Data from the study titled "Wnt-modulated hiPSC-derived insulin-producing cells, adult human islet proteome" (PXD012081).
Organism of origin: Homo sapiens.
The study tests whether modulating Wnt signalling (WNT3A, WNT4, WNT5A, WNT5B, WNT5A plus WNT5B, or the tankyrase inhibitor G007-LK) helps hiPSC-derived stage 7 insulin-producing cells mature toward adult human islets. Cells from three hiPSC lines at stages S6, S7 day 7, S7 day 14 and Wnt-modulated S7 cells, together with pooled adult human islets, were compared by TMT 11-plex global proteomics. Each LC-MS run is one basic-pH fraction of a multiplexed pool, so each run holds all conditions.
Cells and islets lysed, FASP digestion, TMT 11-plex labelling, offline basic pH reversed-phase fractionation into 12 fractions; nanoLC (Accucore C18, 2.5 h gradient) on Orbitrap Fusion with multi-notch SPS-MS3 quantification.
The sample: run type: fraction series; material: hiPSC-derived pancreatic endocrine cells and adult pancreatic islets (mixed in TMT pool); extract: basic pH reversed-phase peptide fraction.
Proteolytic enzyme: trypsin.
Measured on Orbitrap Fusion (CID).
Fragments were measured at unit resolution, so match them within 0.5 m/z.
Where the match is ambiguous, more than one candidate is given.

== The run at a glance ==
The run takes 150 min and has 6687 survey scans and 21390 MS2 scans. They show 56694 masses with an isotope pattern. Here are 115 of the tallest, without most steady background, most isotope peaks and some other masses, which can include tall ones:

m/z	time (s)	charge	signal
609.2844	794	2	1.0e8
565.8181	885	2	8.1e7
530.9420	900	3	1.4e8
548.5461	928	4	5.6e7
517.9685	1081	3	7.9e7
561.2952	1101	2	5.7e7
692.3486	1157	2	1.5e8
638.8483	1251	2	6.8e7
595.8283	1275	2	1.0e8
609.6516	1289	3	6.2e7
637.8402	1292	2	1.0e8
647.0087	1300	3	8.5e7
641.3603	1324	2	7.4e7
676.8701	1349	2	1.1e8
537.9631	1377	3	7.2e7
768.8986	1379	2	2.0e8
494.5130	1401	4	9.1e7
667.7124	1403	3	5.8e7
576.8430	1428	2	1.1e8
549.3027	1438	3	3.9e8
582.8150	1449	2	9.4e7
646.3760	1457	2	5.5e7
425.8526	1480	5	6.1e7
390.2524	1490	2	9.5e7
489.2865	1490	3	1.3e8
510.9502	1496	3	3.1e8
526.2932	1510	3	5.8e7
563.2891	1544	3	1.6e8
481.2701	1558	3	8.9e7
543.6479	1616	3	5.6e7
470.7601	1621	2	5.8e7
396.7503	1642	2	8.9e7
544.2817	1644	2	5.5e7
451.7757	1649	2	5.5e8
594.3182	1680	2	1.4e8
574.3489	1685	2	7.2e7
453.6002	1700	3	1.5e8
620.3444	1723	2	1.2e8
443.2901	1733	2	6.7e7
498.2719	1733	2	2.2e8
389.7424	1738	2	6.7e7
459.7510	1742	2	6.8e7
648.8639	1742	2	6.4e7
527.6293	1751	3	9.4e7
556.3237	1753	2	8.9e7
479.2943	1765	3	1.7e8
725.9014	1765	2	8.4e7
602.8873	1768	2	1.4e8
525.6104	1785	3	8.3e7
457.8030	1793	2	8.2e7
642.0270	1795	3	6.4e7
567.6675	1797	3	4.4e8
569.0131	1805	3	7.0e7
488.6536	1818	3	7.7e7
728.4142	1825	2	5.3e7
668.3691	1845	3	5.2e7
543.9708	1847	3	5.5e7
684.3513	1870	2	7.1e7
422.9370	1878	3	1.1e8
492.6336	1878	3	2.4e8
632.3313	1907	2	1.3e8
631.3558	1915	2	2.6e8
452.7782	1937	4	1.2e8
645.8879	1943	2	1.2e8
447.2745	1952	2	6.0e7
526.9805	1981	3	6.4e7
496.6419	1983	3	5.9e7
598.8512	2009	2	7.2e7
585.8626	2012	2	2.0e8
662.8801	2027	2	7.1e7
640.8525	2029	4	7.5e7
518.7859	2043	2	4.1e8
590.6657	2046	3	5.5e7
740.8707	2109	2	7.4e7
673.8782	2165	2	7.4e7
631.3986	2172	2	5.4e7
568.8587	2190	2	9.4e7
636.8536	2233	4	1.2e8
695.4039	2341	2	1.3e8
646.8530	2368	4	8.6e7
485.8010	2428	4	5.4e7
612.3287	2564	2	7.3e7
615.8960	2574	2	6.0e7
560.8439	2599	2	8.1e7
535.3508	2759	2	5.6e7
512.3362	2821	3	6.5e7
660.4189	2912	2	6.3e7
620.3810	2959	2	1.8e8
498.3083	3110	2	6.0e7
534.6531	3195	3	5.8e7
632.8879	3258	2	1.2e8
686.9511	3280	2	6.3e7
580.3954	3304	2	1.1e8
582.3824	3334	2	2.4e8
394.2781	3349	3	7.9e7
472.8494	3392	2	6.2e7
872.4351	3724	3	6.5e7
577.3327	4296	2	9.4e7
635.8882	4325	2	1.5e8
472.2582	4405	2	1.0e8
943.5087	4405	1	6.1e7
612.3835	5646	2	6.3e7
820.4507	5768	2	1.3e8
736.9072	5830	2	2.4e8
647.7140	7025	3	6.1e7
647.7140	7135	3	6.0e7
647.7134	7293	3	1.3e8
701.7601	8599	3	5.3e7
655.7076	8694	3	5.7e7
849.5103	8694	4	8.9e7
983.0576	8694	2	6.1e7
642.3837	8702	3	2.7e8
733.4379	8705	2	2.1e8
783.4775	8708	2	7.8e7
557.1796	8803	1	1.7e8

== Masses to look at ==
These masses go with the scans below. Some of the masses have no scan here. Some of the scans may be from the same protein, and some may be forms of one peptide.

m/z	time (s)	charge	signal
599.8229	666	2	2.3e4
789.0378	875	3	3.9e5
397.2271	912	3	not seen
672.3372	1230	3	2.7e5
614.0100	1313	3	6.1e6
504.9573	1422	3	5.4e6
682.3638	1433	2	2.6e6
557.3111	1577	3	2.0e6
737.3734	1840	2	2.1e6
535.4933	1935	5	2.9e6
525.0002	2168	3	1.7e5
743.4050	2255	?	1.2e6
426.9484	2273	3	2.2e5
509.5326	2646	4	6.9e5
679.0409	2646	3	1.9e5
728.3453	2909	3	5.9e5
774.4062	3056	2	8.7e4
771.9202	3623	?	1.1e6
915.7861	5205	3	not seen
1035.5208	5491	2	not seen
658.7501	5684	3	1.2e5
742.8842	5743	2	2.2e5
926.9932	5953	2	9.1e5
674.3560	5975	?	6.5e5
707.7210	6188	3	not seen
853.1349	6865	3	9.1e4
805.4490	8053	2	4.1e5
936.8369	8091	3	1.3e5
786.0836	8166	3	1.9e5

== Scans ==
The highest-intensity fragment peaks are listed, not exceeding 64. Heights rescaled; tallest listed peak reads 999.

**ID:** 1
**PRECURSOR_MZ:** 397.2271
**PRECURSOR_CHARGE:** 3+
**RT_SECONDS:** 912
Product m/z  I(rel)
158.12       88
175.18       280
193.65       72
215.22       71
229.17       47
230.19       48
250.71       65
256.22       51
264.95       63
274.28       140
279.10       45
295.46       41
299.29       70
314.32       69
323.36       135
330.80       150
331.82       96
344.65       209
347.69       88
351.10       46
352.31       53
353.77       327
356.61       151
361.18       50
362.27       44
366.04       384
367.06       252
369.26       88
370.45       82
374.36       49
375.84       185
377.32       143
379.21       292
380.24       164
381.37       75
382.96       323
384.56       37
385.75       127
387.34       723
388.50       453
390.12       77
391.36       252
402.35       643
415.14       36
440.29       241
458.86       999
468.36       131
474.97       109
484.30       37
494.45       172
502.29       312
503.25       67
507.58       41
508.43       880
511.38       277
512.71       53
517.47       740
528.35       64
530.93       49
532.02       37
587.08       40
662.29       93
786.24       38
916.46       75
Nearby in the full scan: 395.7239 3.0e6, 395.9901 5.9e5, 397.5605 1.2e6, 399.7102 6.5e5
Best hit: [+229.1629]-RAAC[+57.0215]DLVR 95%
Source protein: Exportin-2 (CSE1L, P55060)
Assignments: y(1)+ +R = 175.18, y(2)+ +V = 274.28, y(3)+ +L = 387.34, y(4)+ +D = 502.29, y(5)+ +C[+57.0215] = 662.29, b(2)++ +[+229.1629]-RA = 229.17, b(3)+ +A = 528.35, b(4)++ +C[+57.0215] = 344.65, b(5)++ +D = 402.35, b(6)+ +L = 916.46, b(6)++ = 458.86, b(7)++ +V = 508.43, y(1)-NH3+ = 158.12, y(3)-H2O+ = 369.26, b(2)-NH3+ = 440.29, b(3)-NH3+ = 511.38, prec-H2O+++ = 391.36, y(4)+ iso1 = 503.25

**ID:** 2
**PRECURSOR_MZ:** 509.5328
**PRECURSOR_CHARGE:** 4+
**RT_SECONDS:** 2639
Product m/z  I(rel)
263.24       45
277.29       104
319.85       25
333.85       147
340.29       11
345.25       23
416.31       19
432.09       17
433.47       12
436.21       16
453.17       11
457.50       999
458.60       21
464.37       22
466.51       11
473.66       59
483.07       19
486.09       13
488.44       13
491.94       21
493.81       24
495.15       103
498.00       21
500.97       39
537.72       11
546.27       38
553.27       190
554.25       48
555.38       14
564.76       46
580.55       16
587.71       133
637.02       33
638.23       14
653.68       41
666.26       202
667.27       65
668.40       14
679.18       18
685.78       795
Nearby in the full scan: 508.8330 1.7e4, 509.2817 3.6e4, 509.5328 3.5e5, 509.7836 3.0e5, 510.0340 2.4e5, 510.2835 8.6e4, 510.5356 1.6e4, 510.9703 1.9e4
Best hit: [+229.1629]-DAHIPVVEEHVM[+15.9949]GK[+229.1629] 99%
Source protein: Microtubule-associated protein 2 (MAP2, P11137)
Assignments: y(8)++ = 587.71, y(9)++ +V = 637.02, y(10)++ +P = 685.78, y(10)+++ = 457.50, y(11)+++ +I = 495.15, b(1)+ +[+229.1629]-D = 345.25, b(3)+ +AH = 553.27, b(3)++ = 277.29, b(4)+ +I = 666.26, b(4)++ = 333.85, b(3)+ iso1 = 554.25, b(4)+ iso1 = 667.27

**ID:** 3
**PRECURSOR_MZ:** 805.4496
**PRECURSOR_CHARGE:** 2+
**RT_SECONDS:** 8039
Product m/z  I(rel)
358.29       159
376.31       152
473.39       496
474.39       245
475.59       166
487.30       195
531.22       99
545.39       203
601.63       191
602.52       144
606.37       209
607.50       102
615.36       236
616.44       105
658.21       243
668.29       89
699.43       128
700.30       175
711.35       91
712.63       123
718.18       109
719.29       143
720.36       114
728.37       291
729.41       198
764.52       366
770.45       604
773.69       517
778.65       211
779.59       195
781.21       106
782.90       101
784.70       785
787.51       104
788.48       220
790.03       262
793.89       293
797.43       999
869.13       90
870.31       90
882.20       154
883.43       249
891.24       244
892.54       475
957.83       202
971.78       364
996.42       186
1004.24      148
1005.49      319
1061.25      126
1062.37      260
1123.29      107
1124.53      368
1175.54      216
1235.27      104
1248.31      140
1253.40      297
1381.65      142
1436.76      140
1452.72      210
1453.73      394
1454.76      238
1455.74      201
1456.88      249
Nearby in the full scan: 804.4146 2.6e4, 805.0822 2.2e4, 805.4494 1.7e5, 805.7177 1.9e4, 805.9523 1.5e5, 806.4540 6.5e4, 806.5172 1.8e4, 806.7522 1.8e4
Best hit: [+229.1629]-QEQLYLGLFNR 99%
Source protein: SWI/SNF-related matrix-associated actin-dependent regulator of chromatin subfamily A containing DEAD/H box 1 (SMARCAD1, Q9H4L7)
Assignments: y(5)+ = 606.37, y(6)+ +L = 719.29, b(1)+ +[+229.1629]-Q = 358.29, b(2)+ +E = 487.30, b(3)+ +Q = 615.36, b(4)+ +L = 728.37, y(4)-H2O+ = 531.22, b(4)-NH3+ = 711.35, a(4)+ = 700.30, prec-NH3++ = 797.43, y(5)+ iso1 = 607.50, b(3)+ iso1 = 616.44

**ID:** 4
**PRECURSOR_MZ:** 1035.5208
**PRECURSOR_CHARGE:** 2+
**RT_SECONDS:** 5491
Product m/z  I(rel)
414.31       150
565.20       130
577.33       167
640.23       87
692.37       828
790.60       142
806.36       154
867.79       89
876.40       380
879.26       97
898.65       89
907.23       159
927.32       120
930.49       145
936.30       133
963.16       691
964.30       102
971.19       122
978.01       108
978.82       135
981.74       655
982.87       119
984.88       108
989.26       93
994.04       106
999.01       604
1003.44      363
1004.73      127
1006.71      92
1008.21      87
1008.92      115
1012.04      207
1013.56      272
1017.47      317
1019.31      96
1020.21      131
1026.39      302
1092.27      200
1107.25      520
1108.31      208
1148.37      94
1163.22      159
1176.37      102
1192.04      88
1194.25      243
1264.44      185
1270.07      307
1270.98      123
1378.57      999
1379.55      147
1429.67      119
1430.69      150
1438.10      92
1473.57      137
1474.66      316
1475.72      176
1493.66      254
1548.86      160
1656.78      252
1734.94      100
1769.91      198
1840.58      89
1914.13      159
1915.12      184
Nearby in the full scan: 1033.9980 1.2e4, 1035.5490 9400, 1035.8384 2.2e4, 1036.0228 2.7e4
Best hit: [+229.1629]-ALYDNTAESPQELSFR 99%
Source protein: Embryonal Fyn-associated substrate (EFS, O43281)
Assignments: y(7)+ = 876.40, y(8)+ +S = 963.16, y(9)+ +E = 1092.27, y(11)+ +TA = 1264.44, y(12)+ +N = 1378.57, y(13)+ +D = 1493.66, y(14)+ +Y = 1656.78, y(15)+ +L = 1769.91, b(2)+ +[+229.1629]-AL = 414.31, b(3)+ +Y = 577.33, b(4)+ +D = 692.37, b(5)+ +N = 806.36, b(6)+ +T = 907.23, b(8)+ +AE = 1107.25, b(12)+ = 1548.86, b(9)-H2O+ = 1176.37, prec-H2O++ = 1026.39, y(8)+ iso1 = 964.30, b(8)+ iso1 = 1108.31, y(12)+ iso1 = 1379.55

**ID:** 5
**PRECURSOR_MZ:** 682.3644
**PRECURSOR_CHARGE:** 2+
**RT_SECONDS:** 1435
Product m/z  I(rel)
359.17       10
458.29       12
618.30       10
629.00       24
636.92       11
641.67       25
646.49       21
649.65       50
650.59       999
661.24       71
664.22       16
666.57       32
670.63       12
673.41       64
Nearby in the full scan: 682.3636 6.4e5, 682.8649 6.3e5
Best hit: [+229.1629]-EVTGVNVNM[+15.9949]R 90%
Source protein: Adenylate cyclase type 5 (ADCY5, O95622) (or a close relative)
Assignments: prec-H2O++ = 673.41

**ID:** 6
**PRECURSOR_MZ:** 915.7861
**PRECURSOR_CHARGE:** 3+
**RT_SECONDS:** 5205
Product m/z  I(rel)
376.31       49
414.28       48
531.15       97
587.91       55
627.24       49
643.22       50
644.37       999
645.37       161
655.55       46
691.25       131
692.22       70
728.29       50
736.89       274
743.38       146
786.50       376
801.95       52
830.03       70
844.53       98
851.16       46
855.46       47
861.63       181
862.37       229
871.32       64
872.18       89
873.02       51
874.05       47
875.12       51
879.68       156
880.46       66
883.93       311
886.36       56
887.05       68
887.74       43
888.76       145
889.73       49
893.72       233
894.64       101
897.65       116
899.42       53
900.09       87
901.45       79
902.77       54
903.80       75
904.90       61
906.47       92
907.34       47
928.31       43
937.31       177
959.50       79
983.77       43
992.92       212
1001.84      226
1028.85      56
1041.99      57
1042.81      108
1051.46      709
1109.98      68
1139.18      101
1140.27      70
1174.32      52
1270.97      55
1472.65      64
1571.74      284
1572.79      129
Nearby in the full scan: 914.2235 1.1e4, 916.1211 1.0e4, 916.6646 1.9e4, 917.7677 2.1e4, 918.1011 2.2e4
Best hit: [+229.1629]-VFAEDQDM[+15.9949]QYVSQSEVPNGK[+229.1629] 90%
Source protein: SWI/SNF-related matrix-associated actin-dependent regulator of chromatin subfamily A containing DEAD/H box 1 (SMARCAD1, Q9H4L7)
Assignments: y(1)+ +K[+229.1629] = 376.31, y(4)+ +PNG = 644.37, y(5)+ +V = 743.38, y(7)+ +SE = 959.50, y(9)++ +SQ = 587.91, b(10)+ = 1472.65, b(10)++ = 736.89, b(11)+ +V = 1571.74, b(11)++ = 786.50, b(12)++ +S = 830.03, b(13)++ +Q = 893.72, b(14)++ +S = 937.31, b(15)++ +E = 1001.84, b(16)++ +V = 1051.46, y(6)-NH3+ = 855.46, b(6)-H2O+ = 901.45, b(15)-H2O++ = 992.92, y(4)+ iso1 = 645.37, b(11)+ iso1 = 1572.79

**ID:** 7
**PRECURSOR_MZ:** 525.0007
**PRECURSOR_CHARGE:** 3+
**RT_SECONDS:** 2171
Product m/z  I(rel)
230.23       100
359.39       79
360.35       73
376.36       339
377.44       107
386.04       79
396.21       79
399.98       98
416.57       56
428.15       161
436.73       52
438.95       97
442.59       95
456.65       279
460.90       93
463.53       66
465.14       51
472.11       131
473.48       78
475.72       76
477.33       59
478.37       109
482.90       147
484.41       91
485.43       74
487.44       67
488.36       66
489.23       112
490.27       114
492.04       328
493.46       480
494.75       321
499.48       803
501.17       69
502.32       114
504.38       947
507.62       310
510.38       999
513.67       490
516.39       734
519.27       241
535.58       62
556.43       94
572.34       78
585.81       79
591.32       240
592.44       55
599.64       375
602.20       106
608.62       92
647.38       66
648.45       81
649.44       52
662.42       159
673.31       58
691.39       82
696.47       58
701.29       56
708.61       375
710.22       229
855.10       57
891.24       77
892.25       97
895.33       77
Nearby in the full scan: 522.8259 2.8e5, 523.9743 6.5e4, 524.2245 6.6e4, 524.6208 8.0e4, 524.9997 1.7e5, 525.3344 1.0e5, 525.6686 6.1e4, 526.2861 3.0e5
Best hit: [+229.1629]-AREVLLASQK[+229.1629] 98%
Source protein: Small ribosomal subunit protein bS16m (MRPS16, Q9Y3D3)
Assignments: y(1)+ +K[+229.1629] = 376.36, y(2)+ +Q = 504.38, y(3)+ +S = 591.32, y(4)+ +A = 662.42, y(7)++ +VLL = 494.75, b(5)++ = 399.98, b(6)++ +L = 456.65, b(7)++ +A = 492.04, b(8)++ +S = 535.58, b(9)++ +Q = 599.64, b(7)-H2O++ = 482.90, prec-H2O+++ = 519.27, y(1)+ iso1 = 377.44, y(3)+ iso1 = 592.44

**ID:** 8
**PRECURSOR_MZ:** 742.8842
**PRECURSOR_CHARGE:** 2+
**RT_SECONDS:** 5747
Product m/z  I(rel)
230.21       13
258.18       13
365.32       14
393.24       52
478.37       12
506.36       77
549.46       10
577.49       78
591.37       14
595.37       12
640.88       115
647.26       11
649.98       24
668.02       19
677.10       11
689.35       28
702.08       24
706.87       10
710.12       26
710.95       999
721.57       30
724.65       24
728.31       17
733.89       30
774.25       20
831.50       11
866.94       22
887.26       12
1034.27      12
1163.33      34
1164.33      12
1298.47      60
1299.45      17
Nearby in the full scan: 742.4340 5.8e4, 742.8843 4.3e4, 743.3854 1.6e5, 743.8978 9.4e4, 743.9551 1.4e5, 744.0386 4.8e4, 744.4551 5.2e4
Best hit: [+229.1629]-SSIQELFEM[+15.9949]R 85%
Source protein: Microtubule-associated protein 2 (MAP2, P11137)
Assignments: y(5)+ = 710.95, b(5)+ = 774.25, b(6)+ +L = 887.26, b(8)+ +FE = 1163.33, prec-H2O++ = 733.89, b(8)+ iso1 = 1164.33

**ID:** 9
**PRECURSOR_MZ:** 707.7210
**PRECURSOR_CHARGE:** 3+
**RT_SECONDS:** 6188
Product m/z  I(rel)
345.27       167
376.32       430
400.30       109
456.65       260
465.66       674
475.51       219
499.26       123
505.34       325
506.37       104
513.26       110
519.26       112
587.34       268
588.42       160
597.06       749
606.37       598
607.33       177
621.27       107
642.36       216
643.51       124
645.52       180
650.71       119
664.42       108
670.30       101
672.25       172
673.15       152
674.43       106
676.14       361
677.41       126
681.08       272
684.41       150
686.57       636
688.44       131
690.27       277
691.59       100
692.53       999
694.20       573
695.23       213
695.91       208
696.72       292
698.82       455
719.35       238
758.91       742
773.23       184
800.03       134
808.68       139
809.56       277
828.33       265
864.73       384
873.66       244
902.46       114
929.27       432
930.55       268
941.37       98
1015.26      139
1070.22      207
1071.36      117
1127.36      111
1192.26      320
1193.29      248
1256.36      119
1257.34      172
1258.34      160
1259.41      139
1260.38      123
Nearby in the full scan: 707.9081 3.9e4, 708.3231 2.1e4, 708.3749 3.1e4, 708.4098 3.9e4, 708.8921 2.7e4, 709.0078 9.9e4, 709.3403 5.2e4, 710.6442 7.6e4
Best hit: [+229.1629]-DTFTPSGQEPILTEK[+229.1629] 95%
Source protein: Microtubule-associated protein 2 (MAP2, P11137)
Assignments: y(1)+ +K[+229.1629] = 376.32, y(2)+ +E = 505.34, y(3)+ +T = 606.37, y(4)+ +L = 719.35, y(6)+ +PI = 929.27, b(1)+ +[+229.1629]-D = 345.27, b(4)+ +TFT = 694.20, b(9)+ = 1192.26, b(9)++ = 597.06, b(10)++ +P = 645.52, b(14)++ = 873.66, b(5)-H2O+ = 773.23, b(13)-H2O++ = 800.03, y(2)+ iso1 = 506.37, y(3)+ iso1 = 607.33, b(4)+ iso1 = 695.23, b(9)+ iso1 = 1193.29

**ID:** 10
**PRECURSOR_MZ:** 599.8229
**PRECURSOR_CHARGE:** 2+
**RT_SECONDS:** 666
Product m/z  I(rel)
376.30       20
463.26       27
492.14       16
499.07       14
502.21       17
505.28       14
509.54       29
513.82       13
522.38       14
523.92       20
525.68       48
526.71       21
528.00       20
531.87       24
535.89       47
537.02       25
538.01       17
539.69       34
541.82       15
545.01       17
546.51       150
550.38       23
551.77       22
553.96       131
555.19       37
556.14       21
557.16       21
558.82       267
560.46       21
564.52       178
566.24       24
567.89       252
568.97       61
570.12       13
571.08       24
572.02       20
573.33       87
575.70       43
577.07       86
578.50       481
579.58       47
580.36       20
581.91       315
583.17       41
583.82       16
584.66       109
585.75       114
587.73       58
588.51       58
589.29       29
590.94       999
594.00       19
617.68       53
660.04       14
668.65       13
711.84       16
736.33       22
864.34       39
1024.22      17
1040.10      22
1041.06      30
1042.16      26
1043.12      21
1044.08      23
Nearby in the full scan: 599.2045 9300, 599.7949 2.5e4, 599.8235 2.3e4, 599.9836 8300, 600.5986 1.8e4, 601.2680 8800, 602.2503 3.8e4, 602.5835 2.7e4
Best hit: unassigned

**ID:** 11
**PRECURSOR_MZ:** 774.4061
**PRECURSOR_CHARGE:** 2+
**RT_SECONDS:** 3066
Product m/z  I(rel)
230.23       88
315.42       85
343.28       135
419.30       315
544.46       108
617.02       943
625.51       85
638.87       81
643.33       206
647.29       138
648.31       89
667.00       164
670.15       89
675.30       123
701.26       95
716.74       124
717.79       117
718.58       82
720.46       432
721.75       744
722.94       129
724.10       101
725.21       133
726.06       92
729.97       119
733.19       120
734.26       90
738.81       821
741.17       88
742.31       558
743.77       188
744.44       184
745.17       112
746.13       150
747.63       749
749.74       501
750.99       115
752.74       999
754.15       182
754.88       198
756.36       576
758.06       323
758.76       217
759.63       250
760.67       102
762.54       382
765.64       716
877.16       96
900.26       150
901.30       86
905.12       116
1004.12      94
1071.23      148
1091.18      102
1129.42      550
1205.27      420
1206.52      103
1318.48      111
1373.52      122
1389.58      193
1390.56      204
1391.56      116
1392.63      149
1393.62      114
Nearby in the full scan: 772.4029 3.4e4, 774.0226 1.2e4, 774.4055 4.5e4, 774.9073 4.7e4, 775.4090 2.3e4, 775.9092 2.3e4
Best hit: [+229.1629]-INSVEQNDMLR 99%
Source protein: Sodium/hydrogen exchanger 7 (SLC9A7, Q96T83)
Assignments: y(3)+ +MLR = 419.30, y(7)+ = 905.12, y(9)+ +SV = 1091.18, y(10)+ +N = 1205.27, b(1)+ +[+229.1629]-I = 343.28, b(3)+ +NS = 544.46, b(4)+ +V = 643.33, b(6)+ +EQ = 900.26, b(8)+ +ND = 1129.42, b(10)+ +ML = 1373.52, prec-H2O++ = 765.64, b(6)+ iso1 = 901.30

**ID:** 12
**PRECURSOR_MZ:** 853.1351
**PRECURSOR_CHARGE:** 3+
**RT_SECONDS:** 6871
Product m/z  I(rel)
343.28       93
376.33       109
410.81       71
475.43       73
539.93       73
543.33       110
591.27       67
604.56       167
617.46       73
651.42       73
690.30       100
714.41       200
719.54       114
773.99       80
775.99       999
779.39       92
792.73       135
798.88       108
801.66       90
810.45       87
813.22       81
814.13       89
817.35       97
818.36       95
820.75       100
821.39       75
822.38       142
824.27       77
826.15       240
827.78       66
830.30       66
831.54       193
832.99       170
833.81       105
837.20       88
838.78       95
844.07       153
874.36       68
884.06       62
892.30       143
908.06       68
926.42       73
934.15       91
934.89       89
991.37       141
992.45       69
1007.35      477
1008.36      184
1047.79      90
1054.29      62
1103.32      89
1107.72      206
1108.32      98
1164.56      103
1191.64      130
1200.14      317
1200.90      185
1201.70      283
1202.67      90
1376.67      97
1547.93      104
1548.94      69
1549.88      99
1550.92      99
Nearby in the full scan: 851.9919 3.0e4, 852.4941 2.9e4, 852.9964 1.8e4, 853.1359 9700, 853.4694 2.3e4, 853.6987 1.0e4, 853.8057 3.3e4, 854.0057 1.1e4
Best hit: [+229.1629]-IAEFTTN[+0.9840]LTEEEEK[+229.1629]SK[+229.1629] 95%
Source protein: Myosin-9 (MYH9, P35579)
Assignments: y(1)+ +K[+229.1629] = 376.33, y(3)++ +K[+229.1629]S = 410.81, y(4)++ +E = 475.43, y(5)++ +E = 539.93, y(6)++ +E = 604.56, y(8)++ +TE = 719.54, y(9)++ +L = 775.99, y(11)++ +TN[+0.9840] = 884.06, y(12)++ +T = 934.89, y(15)++ +AEF = 1108.32, b(1)+ +[+229.1629]-I = 343.28, b(3)+ +AE = 543.33, b(4)+ +F = 690.30, b(6)+ +TT = 892.30, b(7)+ +N[+0.9840] = 1007.35, b(14)++ = 1047.79, b(6)-H2O+ = 874.36, b(7)+ iso1 = 1008.36

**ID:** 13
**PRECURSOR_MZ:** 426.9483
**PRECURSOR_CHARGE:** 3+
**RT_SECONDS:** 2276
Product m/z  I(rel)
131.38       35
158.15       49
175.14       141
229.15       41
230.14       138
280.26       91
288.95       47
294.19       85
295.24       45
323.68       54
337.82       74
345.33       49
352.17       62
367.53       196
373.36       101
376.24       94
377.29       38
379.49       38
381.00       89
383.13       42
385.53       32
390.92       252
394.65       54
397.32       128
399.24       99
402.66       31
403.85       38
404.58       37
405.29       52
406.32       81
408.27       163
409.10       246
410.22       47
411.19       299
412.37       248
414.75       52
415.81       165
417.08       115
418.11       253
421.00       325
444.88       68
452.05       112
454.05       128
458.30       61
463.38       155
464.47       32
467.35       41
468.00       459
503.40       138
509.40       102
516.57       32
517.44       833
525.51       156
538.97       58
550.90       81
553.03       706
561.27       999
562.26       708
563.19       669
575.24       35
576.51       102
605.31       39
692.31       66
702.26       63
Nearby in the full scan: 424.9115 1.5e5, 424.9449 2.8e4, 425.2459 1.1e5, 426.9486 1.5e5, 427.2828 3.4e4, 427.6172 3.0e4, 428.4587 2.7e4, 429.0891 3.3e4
Best hit: [+229.1629]-K[+229.1629]SFLVAR 99%
Source protein: Tyrosine-protein phosphatase non-receptor type 23 (PTPN23, Q9H3S7)
Assignments: y(1)+ +R = 175.14, y(3)+ +VA = 345.33, y(4)+ +L = 458.30, y(4)++ = 230.14, y(5)+ +F = 605.31, y(6)+ +S = 692.31, b(3)++ +[+229.1629]-K[+229.1629]SF = 411.19, b(4)++ +L = 468.00, b(5)++ +V = 517.44, b(6)++ +A = 553.03, prec-H2O+++ = 421.00

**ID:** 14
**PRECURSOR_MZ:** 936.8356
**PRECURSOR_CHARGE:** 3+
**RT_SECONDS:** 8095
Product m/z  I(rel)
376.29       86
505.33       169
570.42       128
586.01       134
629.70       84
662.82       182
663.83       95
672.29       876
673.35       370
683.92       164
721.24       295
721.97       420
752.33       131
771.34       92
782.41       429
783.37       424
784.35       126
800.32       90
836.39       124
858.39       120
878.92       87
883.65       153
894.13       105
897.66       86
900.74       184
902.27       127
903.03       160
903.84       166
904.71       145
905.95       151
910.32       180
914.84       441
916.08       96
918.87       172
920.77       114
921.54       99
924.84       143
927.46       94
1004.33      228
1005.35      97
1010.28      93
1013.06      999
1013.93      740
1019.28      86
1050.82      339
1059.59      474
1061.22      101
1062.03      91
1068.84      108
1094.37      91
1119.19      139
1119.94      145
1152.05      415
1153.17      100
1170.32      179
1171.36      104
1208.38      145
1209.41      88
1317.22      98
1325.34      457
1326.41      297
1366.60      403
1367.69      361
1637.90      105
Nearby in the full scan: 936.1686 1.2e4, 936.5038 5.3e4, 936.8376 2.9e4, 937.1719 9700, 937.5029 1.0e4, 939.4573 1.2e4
Best hit: [+229.1629]-VIAVNDYGFGTPSSPSQSVPAQK[+229.1629] via the M+1 peak 40%; else [+229.1629]-VIAVNDYGFGTPSSPSQ[+0.9840]SVPAQK[+229.1629] 35%; else [+229.1629]-VIAVN[+0.9840]DYGFGTPSSPSQSVPAQK[+229.1629] 10%
Source protein: Protein sidekick-2 (SDK2, Q58EX2)
Assignments (first sequence): y(1)+ +K[+229.1629] = 376.29, y(4)+ +PAQ = 672.29, y(5)+ +V = 771.34, y(6)+ +S = 858.39, y(9)+ +PSQ = 1170.32, y(12)++ +PSS = 721.24, y(14)++ +GT = 800.32, b(7)+ = 1004.33, b(9)+ +GF = 1208.38, b(11)+ +GT = 1366.60, b(11)++ = 683.92, b(18)++ = 1019.28, b(19)++ +V = 1068.84, b(19)-H2O++ = 1059.59, y(16)++ or b(16)-H2O++ = 902.27, y(4)+ iso1 = 673.35, b(7)+ iso1 = 1005.35, y(9)+ iso1 = 1171.36, b(9)+ iso1 = 1209.41, b(11)+ iso1 = 1367.69

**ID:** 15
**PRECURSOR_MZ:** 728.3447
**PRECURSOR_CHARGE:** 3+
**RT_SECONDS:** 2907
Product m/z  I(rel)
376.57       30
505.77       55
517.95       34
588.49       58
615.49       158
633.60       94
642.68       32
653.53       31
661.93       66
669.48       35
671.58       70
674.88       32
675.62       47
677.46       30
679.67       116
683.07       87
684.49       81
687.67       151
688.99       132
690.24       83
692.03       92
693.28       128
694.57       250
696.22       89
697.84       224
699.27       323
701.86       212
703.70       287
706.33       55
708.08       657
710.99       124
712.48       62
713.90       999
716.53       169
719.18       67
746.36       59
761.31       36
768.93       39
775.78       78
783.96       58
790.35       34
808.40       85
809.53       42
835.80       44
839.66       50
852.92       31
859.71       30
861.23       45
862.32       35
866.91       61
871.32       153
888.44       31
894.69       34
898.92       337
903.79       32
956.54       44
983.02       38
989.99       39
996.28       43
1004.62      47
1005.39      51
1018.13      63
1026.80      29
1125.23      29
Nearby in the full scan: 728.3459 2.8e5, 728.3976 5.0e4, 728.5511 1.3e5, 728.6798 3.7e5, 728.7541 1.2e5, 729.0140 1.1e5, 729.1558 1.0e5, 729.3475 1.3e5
Best hit: unassigned

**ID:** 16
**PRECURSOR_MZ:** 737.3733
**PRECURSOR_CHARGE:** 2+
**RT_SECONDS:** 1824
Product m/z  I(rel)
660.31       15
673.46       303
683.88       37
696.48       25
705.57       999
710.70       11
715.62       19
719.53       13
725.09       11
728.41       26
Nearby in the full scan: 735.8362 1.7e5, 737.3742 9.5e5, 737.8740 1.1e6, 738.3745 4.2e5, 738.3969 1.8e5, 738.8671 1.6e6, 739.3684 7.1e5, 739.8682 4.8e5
Best hit: [+229.1629]-TM[+15.9949]M[+15.9949]AQIFSQR 60%
Source protein: eIF-2-alpha kinase GCN2 (EIF2AK4, Q9P2K8), if the peptide is right
Assignments: b(4)+ = 696.48, prec-H2O++ = 728.41

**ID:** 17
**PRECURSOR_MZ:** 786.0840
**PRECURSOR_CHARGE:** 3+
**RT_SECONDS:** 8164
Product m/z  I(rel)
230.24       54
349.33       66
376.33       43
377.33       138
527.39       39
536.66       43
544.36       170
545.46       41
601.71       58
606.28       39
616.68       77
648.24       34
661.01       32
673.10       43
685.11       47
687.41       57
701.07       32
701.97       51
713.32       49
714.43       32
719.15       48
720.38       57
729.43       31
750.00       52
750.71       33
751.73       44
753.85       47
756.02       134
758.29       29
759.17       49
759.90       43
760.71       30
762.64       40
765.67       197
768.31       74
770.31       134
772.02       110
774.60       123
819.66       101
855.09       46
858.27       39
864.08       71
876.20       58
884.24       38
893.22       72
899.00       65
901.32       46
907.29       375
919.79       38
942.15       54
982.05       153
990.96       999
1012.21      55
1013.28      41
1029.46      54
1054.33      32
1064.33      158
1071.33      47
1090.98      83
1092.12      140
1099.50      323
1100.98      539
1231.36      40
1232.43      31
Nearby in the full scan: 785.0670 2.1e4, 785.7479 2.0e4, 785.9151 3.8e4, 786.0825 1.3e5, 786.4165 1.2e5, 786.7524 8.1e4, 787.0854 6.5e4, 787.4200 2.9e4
Best hit: [+229.1629]-FPSSFC[+57.0215]GIC[+57.0215]GLK[+229.1629]PTGNR 99%
Source protein: Fatty-acid amide hydrolase 1 (FAAH, O00519)
Assignments: y(5)+ = 544.36, y(10)++ = 673.10, y(13)++ +FC[+57.0215]G = 855.09, y(15)++ +SS = 942.15, y(16)++ +P = 990.96, b(1)+ +[+229.1629]-F = 377.33, b(4)+ +PSS = 648.24, b(12)++ = 907.29, a(1)+ = 349.33, y(5)+ iso1 = 545.46

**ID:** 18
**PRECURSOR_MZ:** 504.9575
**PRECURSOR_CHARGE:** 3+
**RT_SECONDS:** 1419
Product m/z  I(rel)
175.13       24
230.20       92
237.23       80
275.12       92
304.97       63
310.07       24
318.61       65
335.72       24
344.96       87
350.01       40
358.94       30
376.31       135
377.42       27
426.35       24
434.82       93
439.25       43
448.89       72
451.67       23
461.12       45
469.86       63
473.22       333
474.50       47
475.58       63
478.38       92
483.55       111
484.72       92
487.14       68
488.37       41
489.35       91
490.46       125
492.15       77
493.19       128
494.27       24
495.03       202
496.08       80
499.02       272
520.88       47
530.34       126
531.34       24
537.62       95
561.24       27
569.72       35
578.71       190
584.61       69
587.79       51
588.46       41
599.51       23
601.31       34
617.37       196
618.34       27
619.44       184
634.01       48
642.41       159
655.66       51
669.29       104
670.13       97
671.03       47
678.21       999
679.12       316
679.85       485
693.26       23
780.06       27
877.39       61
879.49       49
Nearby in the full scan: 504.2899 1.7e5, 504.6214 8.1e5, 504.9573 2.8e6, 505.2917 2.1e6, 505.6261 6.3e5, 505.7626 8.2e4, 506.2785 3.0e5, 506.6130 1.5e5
Best hit: [+229.1629]-YRSPYSGPK[+229.1629] 99%
Source protein: RNA-binding protein 39 (RBM39, Q14498)
Assignments: y(1)+ +K[+229.1629] = 376.31, y(2)+ +P = 473.22, y(3)+ +G = 530.34, y(4)+ +S = 617.37, y(6)+ +PY = 877.39, y(6)++ = 439.25, b(2)++ +[+229.1629]-YR = 275.12, b(5)++ +SPY = 448.89, b(7)++ +SG = 520.88, b(3)-NH3+ = 619.44, prec-H2O+++ = 499.02, y(1)+ iso1 = 377.42

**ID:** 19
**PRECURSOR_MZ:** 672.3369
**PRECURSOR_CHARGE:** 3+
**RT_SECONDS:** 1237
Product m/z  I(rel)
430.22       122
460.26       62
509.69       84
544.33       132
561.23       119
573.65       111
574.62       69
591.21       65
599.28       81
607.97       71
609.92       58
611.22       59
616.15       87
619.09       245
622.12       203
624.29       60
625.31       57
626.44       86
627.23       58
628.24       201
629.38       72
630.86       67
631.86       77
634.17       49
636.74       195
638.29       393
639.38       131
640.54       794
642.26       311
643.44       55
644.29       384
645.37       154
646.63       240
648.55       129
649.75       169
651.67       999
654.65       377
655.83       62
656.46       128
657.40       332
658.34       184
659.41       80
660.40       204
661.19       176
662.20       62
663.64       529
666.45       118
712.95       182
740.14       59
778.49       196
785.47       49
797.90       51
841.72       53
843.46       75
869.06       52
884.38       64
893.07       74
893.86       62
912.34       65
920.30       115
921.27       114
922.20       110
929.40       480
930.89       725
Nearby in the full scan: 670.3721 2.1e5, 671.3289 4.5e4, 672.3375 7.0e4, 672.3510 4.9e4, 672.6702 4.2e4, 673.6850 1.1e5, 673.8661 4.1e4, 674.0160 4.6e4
Best hit: [+229.1629]-TELSK[+229.1629]EEC[+57.0215]C[+57.0215]STGR 90%
Source protein: Follistatin (FST, P19883)
Assignments: y(6)+ = 740.14, y(11)++ = 778.49, b(2)+ +[+229.1629]-TE = 460.26, b(4)+ +LS = 660.40, b(7)++ +K[+229.1629]EE = 638.29, prec-H2O+++ = 666.45

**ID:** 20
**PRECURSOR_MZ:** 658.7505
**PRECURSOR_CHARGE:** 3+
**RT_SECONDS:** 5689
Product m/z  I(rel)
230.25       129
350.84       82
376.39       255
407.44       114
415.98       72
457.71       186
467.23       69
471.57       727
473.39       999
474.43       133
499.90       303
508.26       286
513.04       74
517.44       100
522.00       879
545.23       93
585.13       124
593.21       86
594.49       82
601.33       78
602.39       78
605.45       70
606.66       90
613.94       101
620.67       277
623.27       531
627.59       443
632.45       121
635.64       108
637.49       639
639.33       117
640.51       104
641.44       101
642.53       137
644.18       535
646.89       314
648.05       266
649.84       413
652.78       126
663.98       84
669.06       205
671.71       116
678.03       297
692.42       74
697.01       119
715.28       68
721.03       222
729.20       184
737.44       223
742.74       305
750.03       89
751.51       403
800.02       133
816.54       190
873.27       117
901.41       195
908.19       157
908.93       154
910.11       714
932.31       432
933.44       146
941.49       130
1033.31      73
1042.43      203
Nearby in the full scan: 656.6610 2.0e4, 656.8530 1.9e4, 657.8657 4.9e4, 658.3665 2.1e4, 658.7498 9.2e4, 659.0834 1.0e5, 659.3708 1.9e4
Best hit: [+229.1629]-IK[+229.1629]LQTPNTFPK[+229.1629] 99%
Source protein: Nucleolar and coiled-body phosphoprotein 1 (NOLC1, Q14978)
Assignments: y(1)+ +K[+229.1629] = 376.39, y(2)+ +P = 473.39, y(6)+ = 932.31, y(6)++ = 467.23, y(7)+ +T = 1033.31, y(7)++ = 517.44, y(10)++ +K[+229.1629]LQ = 816.54, b(2)++ +[+229.1629]-IK[+229.1629] = 350.84, b(3)++ +L = 407.44, b(4)+ +Q = 941.49, b(4)++ = 471.57, b(5)++ +T = 522.00, b(7)++ +PN = 627.59, b(8)++ +T = 678.03, b(9)++ +F = 751.51, b(10)++ +P = 800.02, y(3)-H2O+ = 602.39, b(5)-H2O++ = 513.04, b(8)-H2O++ = 669.06, prec-H2O+++ = 652.78, y(2)+ iso1 = 474.43, y(6)+ iso1 = 933.44

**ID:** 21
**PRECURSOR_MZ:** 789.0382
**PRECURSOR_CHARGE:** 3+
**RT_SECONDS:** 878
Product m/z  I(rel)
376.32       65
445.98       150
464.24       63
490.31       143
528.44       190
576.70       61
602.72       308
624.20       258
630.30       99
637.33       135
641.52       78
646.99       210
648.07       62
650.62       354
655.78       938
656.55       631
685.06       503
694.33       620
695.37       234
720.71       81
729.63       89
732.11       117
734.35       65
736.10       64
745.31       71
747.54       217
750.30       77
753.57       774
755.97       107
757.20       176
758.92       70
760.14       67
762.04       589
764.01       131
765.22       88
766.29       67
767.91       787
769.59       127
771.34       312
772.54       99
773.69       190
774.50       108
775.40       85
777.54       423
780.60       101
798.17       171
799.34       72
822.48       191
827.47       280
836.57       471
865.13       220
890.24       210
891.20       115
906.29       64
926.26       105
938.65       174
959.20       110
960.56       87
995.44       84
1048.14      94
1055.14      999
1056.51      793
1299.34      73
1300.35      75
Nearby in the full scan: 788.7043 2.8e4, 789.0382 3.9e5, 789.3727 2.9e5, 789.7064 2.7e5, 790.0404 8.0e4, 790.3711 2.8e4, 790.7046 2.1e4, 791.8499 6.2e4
Best hit: [+229.1629]-HSQTDQEPM[+15.9949]C[+57.0215]P[+15.9949]VGM[+15.9949]NK[+229.1629] 55%; else [+229.1629]-HSQTDQEP[+15.9949]M[+15.9949]C[+57.0215]PVGM[+15.9949]NK[+229.1629] 20%
Source protein: Collagen alpha-2(IV) chain (COL4A2, P08572), if the peptide is right
Assignments (first sequence): y(1)+ +K[+229.1629] = 376.32, y(2)+ +N = 490.31, y(3)+ +M[+15.9949] = 637.33, y(4)+ +G = 694.33, y(6)+ +P[+15.9949]V = 906.29, y(9)++ +PM[+15.9949]C[+57.0215] = 655.78, y(10)++ +E = 720.71, b(6)+ = 926.26, b(7)++ +E = 528.44, b(8)++ +P = 576.70, b(9)+ +M[+15.9949] = 1299.34, b(9)++ = 650.62, b(12)++ +C[+57.0215]P[+15.9949]V = 836.57, b(13)++ +G = 865.13, b(14)++ +M[+15.9949] = 938.65, b(15)++ +N = 995.44, b(9)-H2O++ = 641.52, b(12)-H2O++ = 827.47, y(4)+ iso1 = 695.37, b(9)+ iso1 = 1300.35

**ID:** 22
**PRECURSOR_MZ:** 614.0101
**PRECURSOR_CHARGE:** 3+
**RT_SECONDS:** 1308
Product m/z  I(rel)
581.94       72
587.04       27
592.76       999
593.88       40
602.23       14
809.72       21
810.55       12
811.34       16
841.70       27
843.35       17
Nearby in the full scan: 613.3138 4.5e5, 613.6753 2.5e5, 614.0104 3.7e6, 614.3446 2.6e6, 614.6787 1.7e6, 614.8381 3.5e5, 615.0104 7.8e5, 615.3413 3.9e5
Best hit: [+229.1629]-QQIGSSAM[+15.9949]PYK[+229.1629]R 60%
Source protein: Adenylosuccinate lyase (ADSL, P30566), if the peptide is right
Assignments: y(8)++ = 592.76

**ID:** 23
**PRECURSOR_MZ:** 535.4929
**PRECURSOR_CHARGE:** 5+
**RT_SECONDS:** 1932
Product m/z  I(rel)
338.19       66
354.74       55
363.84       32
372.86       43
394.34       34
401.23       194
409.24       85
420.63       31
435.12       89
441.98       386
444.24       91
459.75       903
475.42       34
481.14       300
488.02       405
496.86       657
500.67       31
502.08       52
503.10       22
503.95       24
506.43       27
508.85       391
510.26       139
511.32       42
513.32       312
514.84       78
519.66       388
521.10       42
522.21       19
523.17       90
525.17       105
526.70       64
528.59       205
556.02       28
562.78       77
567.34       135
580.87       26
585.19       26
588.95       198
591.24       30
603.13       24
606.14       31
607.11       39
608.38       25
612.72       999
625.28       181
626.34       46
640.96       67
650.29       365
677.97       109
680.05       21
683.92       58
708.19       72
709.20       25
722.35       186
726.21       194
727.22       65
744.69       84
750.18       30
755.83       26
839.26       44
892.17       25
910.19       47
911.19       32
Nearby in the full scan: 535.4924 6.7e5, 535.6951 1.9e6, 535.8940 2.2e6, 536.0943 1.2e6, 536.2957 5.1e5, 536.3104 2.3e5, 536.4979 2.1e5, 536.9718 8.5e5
Best hit: [+229.1629]-K[+229.1629]RHEM[+15.9949]PPHIYAITDTAYR 80%
Source protein: Myosin-9 (MYH9, P35579), if the peptide is right
Assignments: y(2)+ +YR = 338.19, y(3)+ +A = 409.24, y(4)+ +T = 510.26, y(5)+ +D = 625.28, y(6)+ +T = 726.21, y(11)+++ = 441.98, b(8)++ = 744.69, b(10)+++ +IY = 588.95, b(11)+++ +A = 612.72, b(12)+++ +I = 650.29, b(14)+++ +TD = 722.35, y(4)+ iso1 = 511.32, y(5)+ iso1 = 626.34, y(6)+ iso1 = 727.22

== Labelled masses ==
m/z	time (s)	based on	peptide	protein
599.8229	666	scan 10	not assigned	-
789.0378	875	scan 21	[+229.1629]-HSQTDQEPM[+15.9949]C[+57.0215]P[+15.9949]VGM[+15.9949]NK[+229.1629] (uncertain)	COL4A2, if the peptide is right
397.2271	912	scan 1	[+229.1629]-RAAC[+57.0215]DLVR	CSE1L
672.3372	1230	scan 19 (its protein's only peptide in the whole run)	[+229.1629]-TELSK[+229.1629]EEC[+57.0215]C[+57.0215]STGR	FST (rests on one peptide)
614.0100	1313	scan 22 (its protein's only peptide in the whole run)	[+229.1629]-QQIGSSAM[+15.9949]PYK[+229.1629]R (uncertain)	ADSL, if the peptide is right (rests on one peptide)
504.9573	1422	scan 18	[+229.1629]-YRSPYSGPK[+229.1629]	RBM39
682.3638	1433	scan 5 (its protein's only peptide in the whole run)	[+229.1629]-EVTGVNVNM[+15.9949]R	ADCY5 (or a close relative) (rests on one peptide)
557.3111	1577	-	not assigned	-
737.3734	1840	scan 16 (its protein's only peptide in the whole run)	[+229.1629]-TM[+15.9949]M[+15.9949]AQIFSQR (uncertain)	EIF2AK4, if the peptide is right (rests on one peptide)
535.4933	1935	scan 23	[+229.1629]-K[+229.1629]RHEM[+15.9949]PPHIYAITDTAYR (uncertain)	MYH9, if the peptide is right
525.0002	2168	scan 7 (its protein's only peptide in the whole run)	[+229.1629]-AREVLLASQK[+229.1629]	MRPS16 (rests on one peptide)
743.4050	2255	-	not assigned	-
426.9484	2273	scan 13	[+229.1629]-K[+229.1629]SFLVAR	PTPN23
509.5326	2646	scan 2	[+229.1629]-DAHIPVVEEHVM[+15.9949]GK[+229.1629]	MAP2
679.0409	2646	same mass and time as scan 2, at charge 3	[+229.1629]-DAHIPVVEEHVM[+15.9949]GK[+229.1629]	MAP2
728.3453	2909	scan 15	not assigned	-
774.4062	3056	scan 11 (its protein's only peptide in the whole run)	[+229.1629]-INSVEQNDMLR	SLC9A7 (rests on one peptide)
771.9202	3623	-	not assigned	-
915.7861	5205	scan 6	[+229.1629]-VFAEDQDM[+15.9949]QYVSQSEVPNGK[+229.1629]	SMARCAD1
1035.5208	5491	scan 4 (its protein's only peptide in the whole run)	[+229.1629]-ALYDNTAESPQELSFR	EFS (rests on one peptide)
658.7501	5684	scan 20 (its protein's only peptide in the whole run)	[+229.1629]-IK[+229.1629]LQTPNTFPK[+229.1629]	NOLC1 (rests on one peptide)
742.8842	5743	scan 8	[+229.1629]-SSIQELFEM[+15.9949]R	MAP2
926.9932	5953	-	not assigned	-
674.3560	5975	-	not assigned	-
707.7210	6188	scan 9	[+229.1629]-DTFTPSGQEPILTEK[+229.1629]	MAP2
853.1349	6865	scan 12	[+229.1629]-IAEFTTN[+0.9840]LTEEEEK[+229.1629]SK[+229.1629]	MYH9
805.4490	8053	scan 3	[+229.1629]-QEQLYLGLFNR	SMARCAD1
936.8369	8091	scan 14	[+229.1629]-VIAVNDYGFGTPSSPSQSVPAQK[+229.1629] via the M+1 peak (modification uncertain)	SDK2
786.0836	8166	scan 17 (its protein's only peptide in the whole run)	[+229.1629]-FPSSFC[+57.0215]GIC[+57.0215]GLK[+229.1629]PTGNR	FAAH (rests on one peptide)

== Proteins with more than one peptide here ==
- Scans 2, 8 and 9: 3 peptides of Microtubule-associated protein 2 (MAP2, P11137). These scans cover residues 393-406, 424-438 and 531-540 of its 1827 residues.
- Scans 3 and 6: 2 peptides of SWI/SNF-related matrix-associated actin-dependent regulator of chromatin subfamily A containing DEAD/H box 1 (SMARCAD1, Q9H4L7). These scans cover residues 291-310 and 747-757 of its 1026 residues.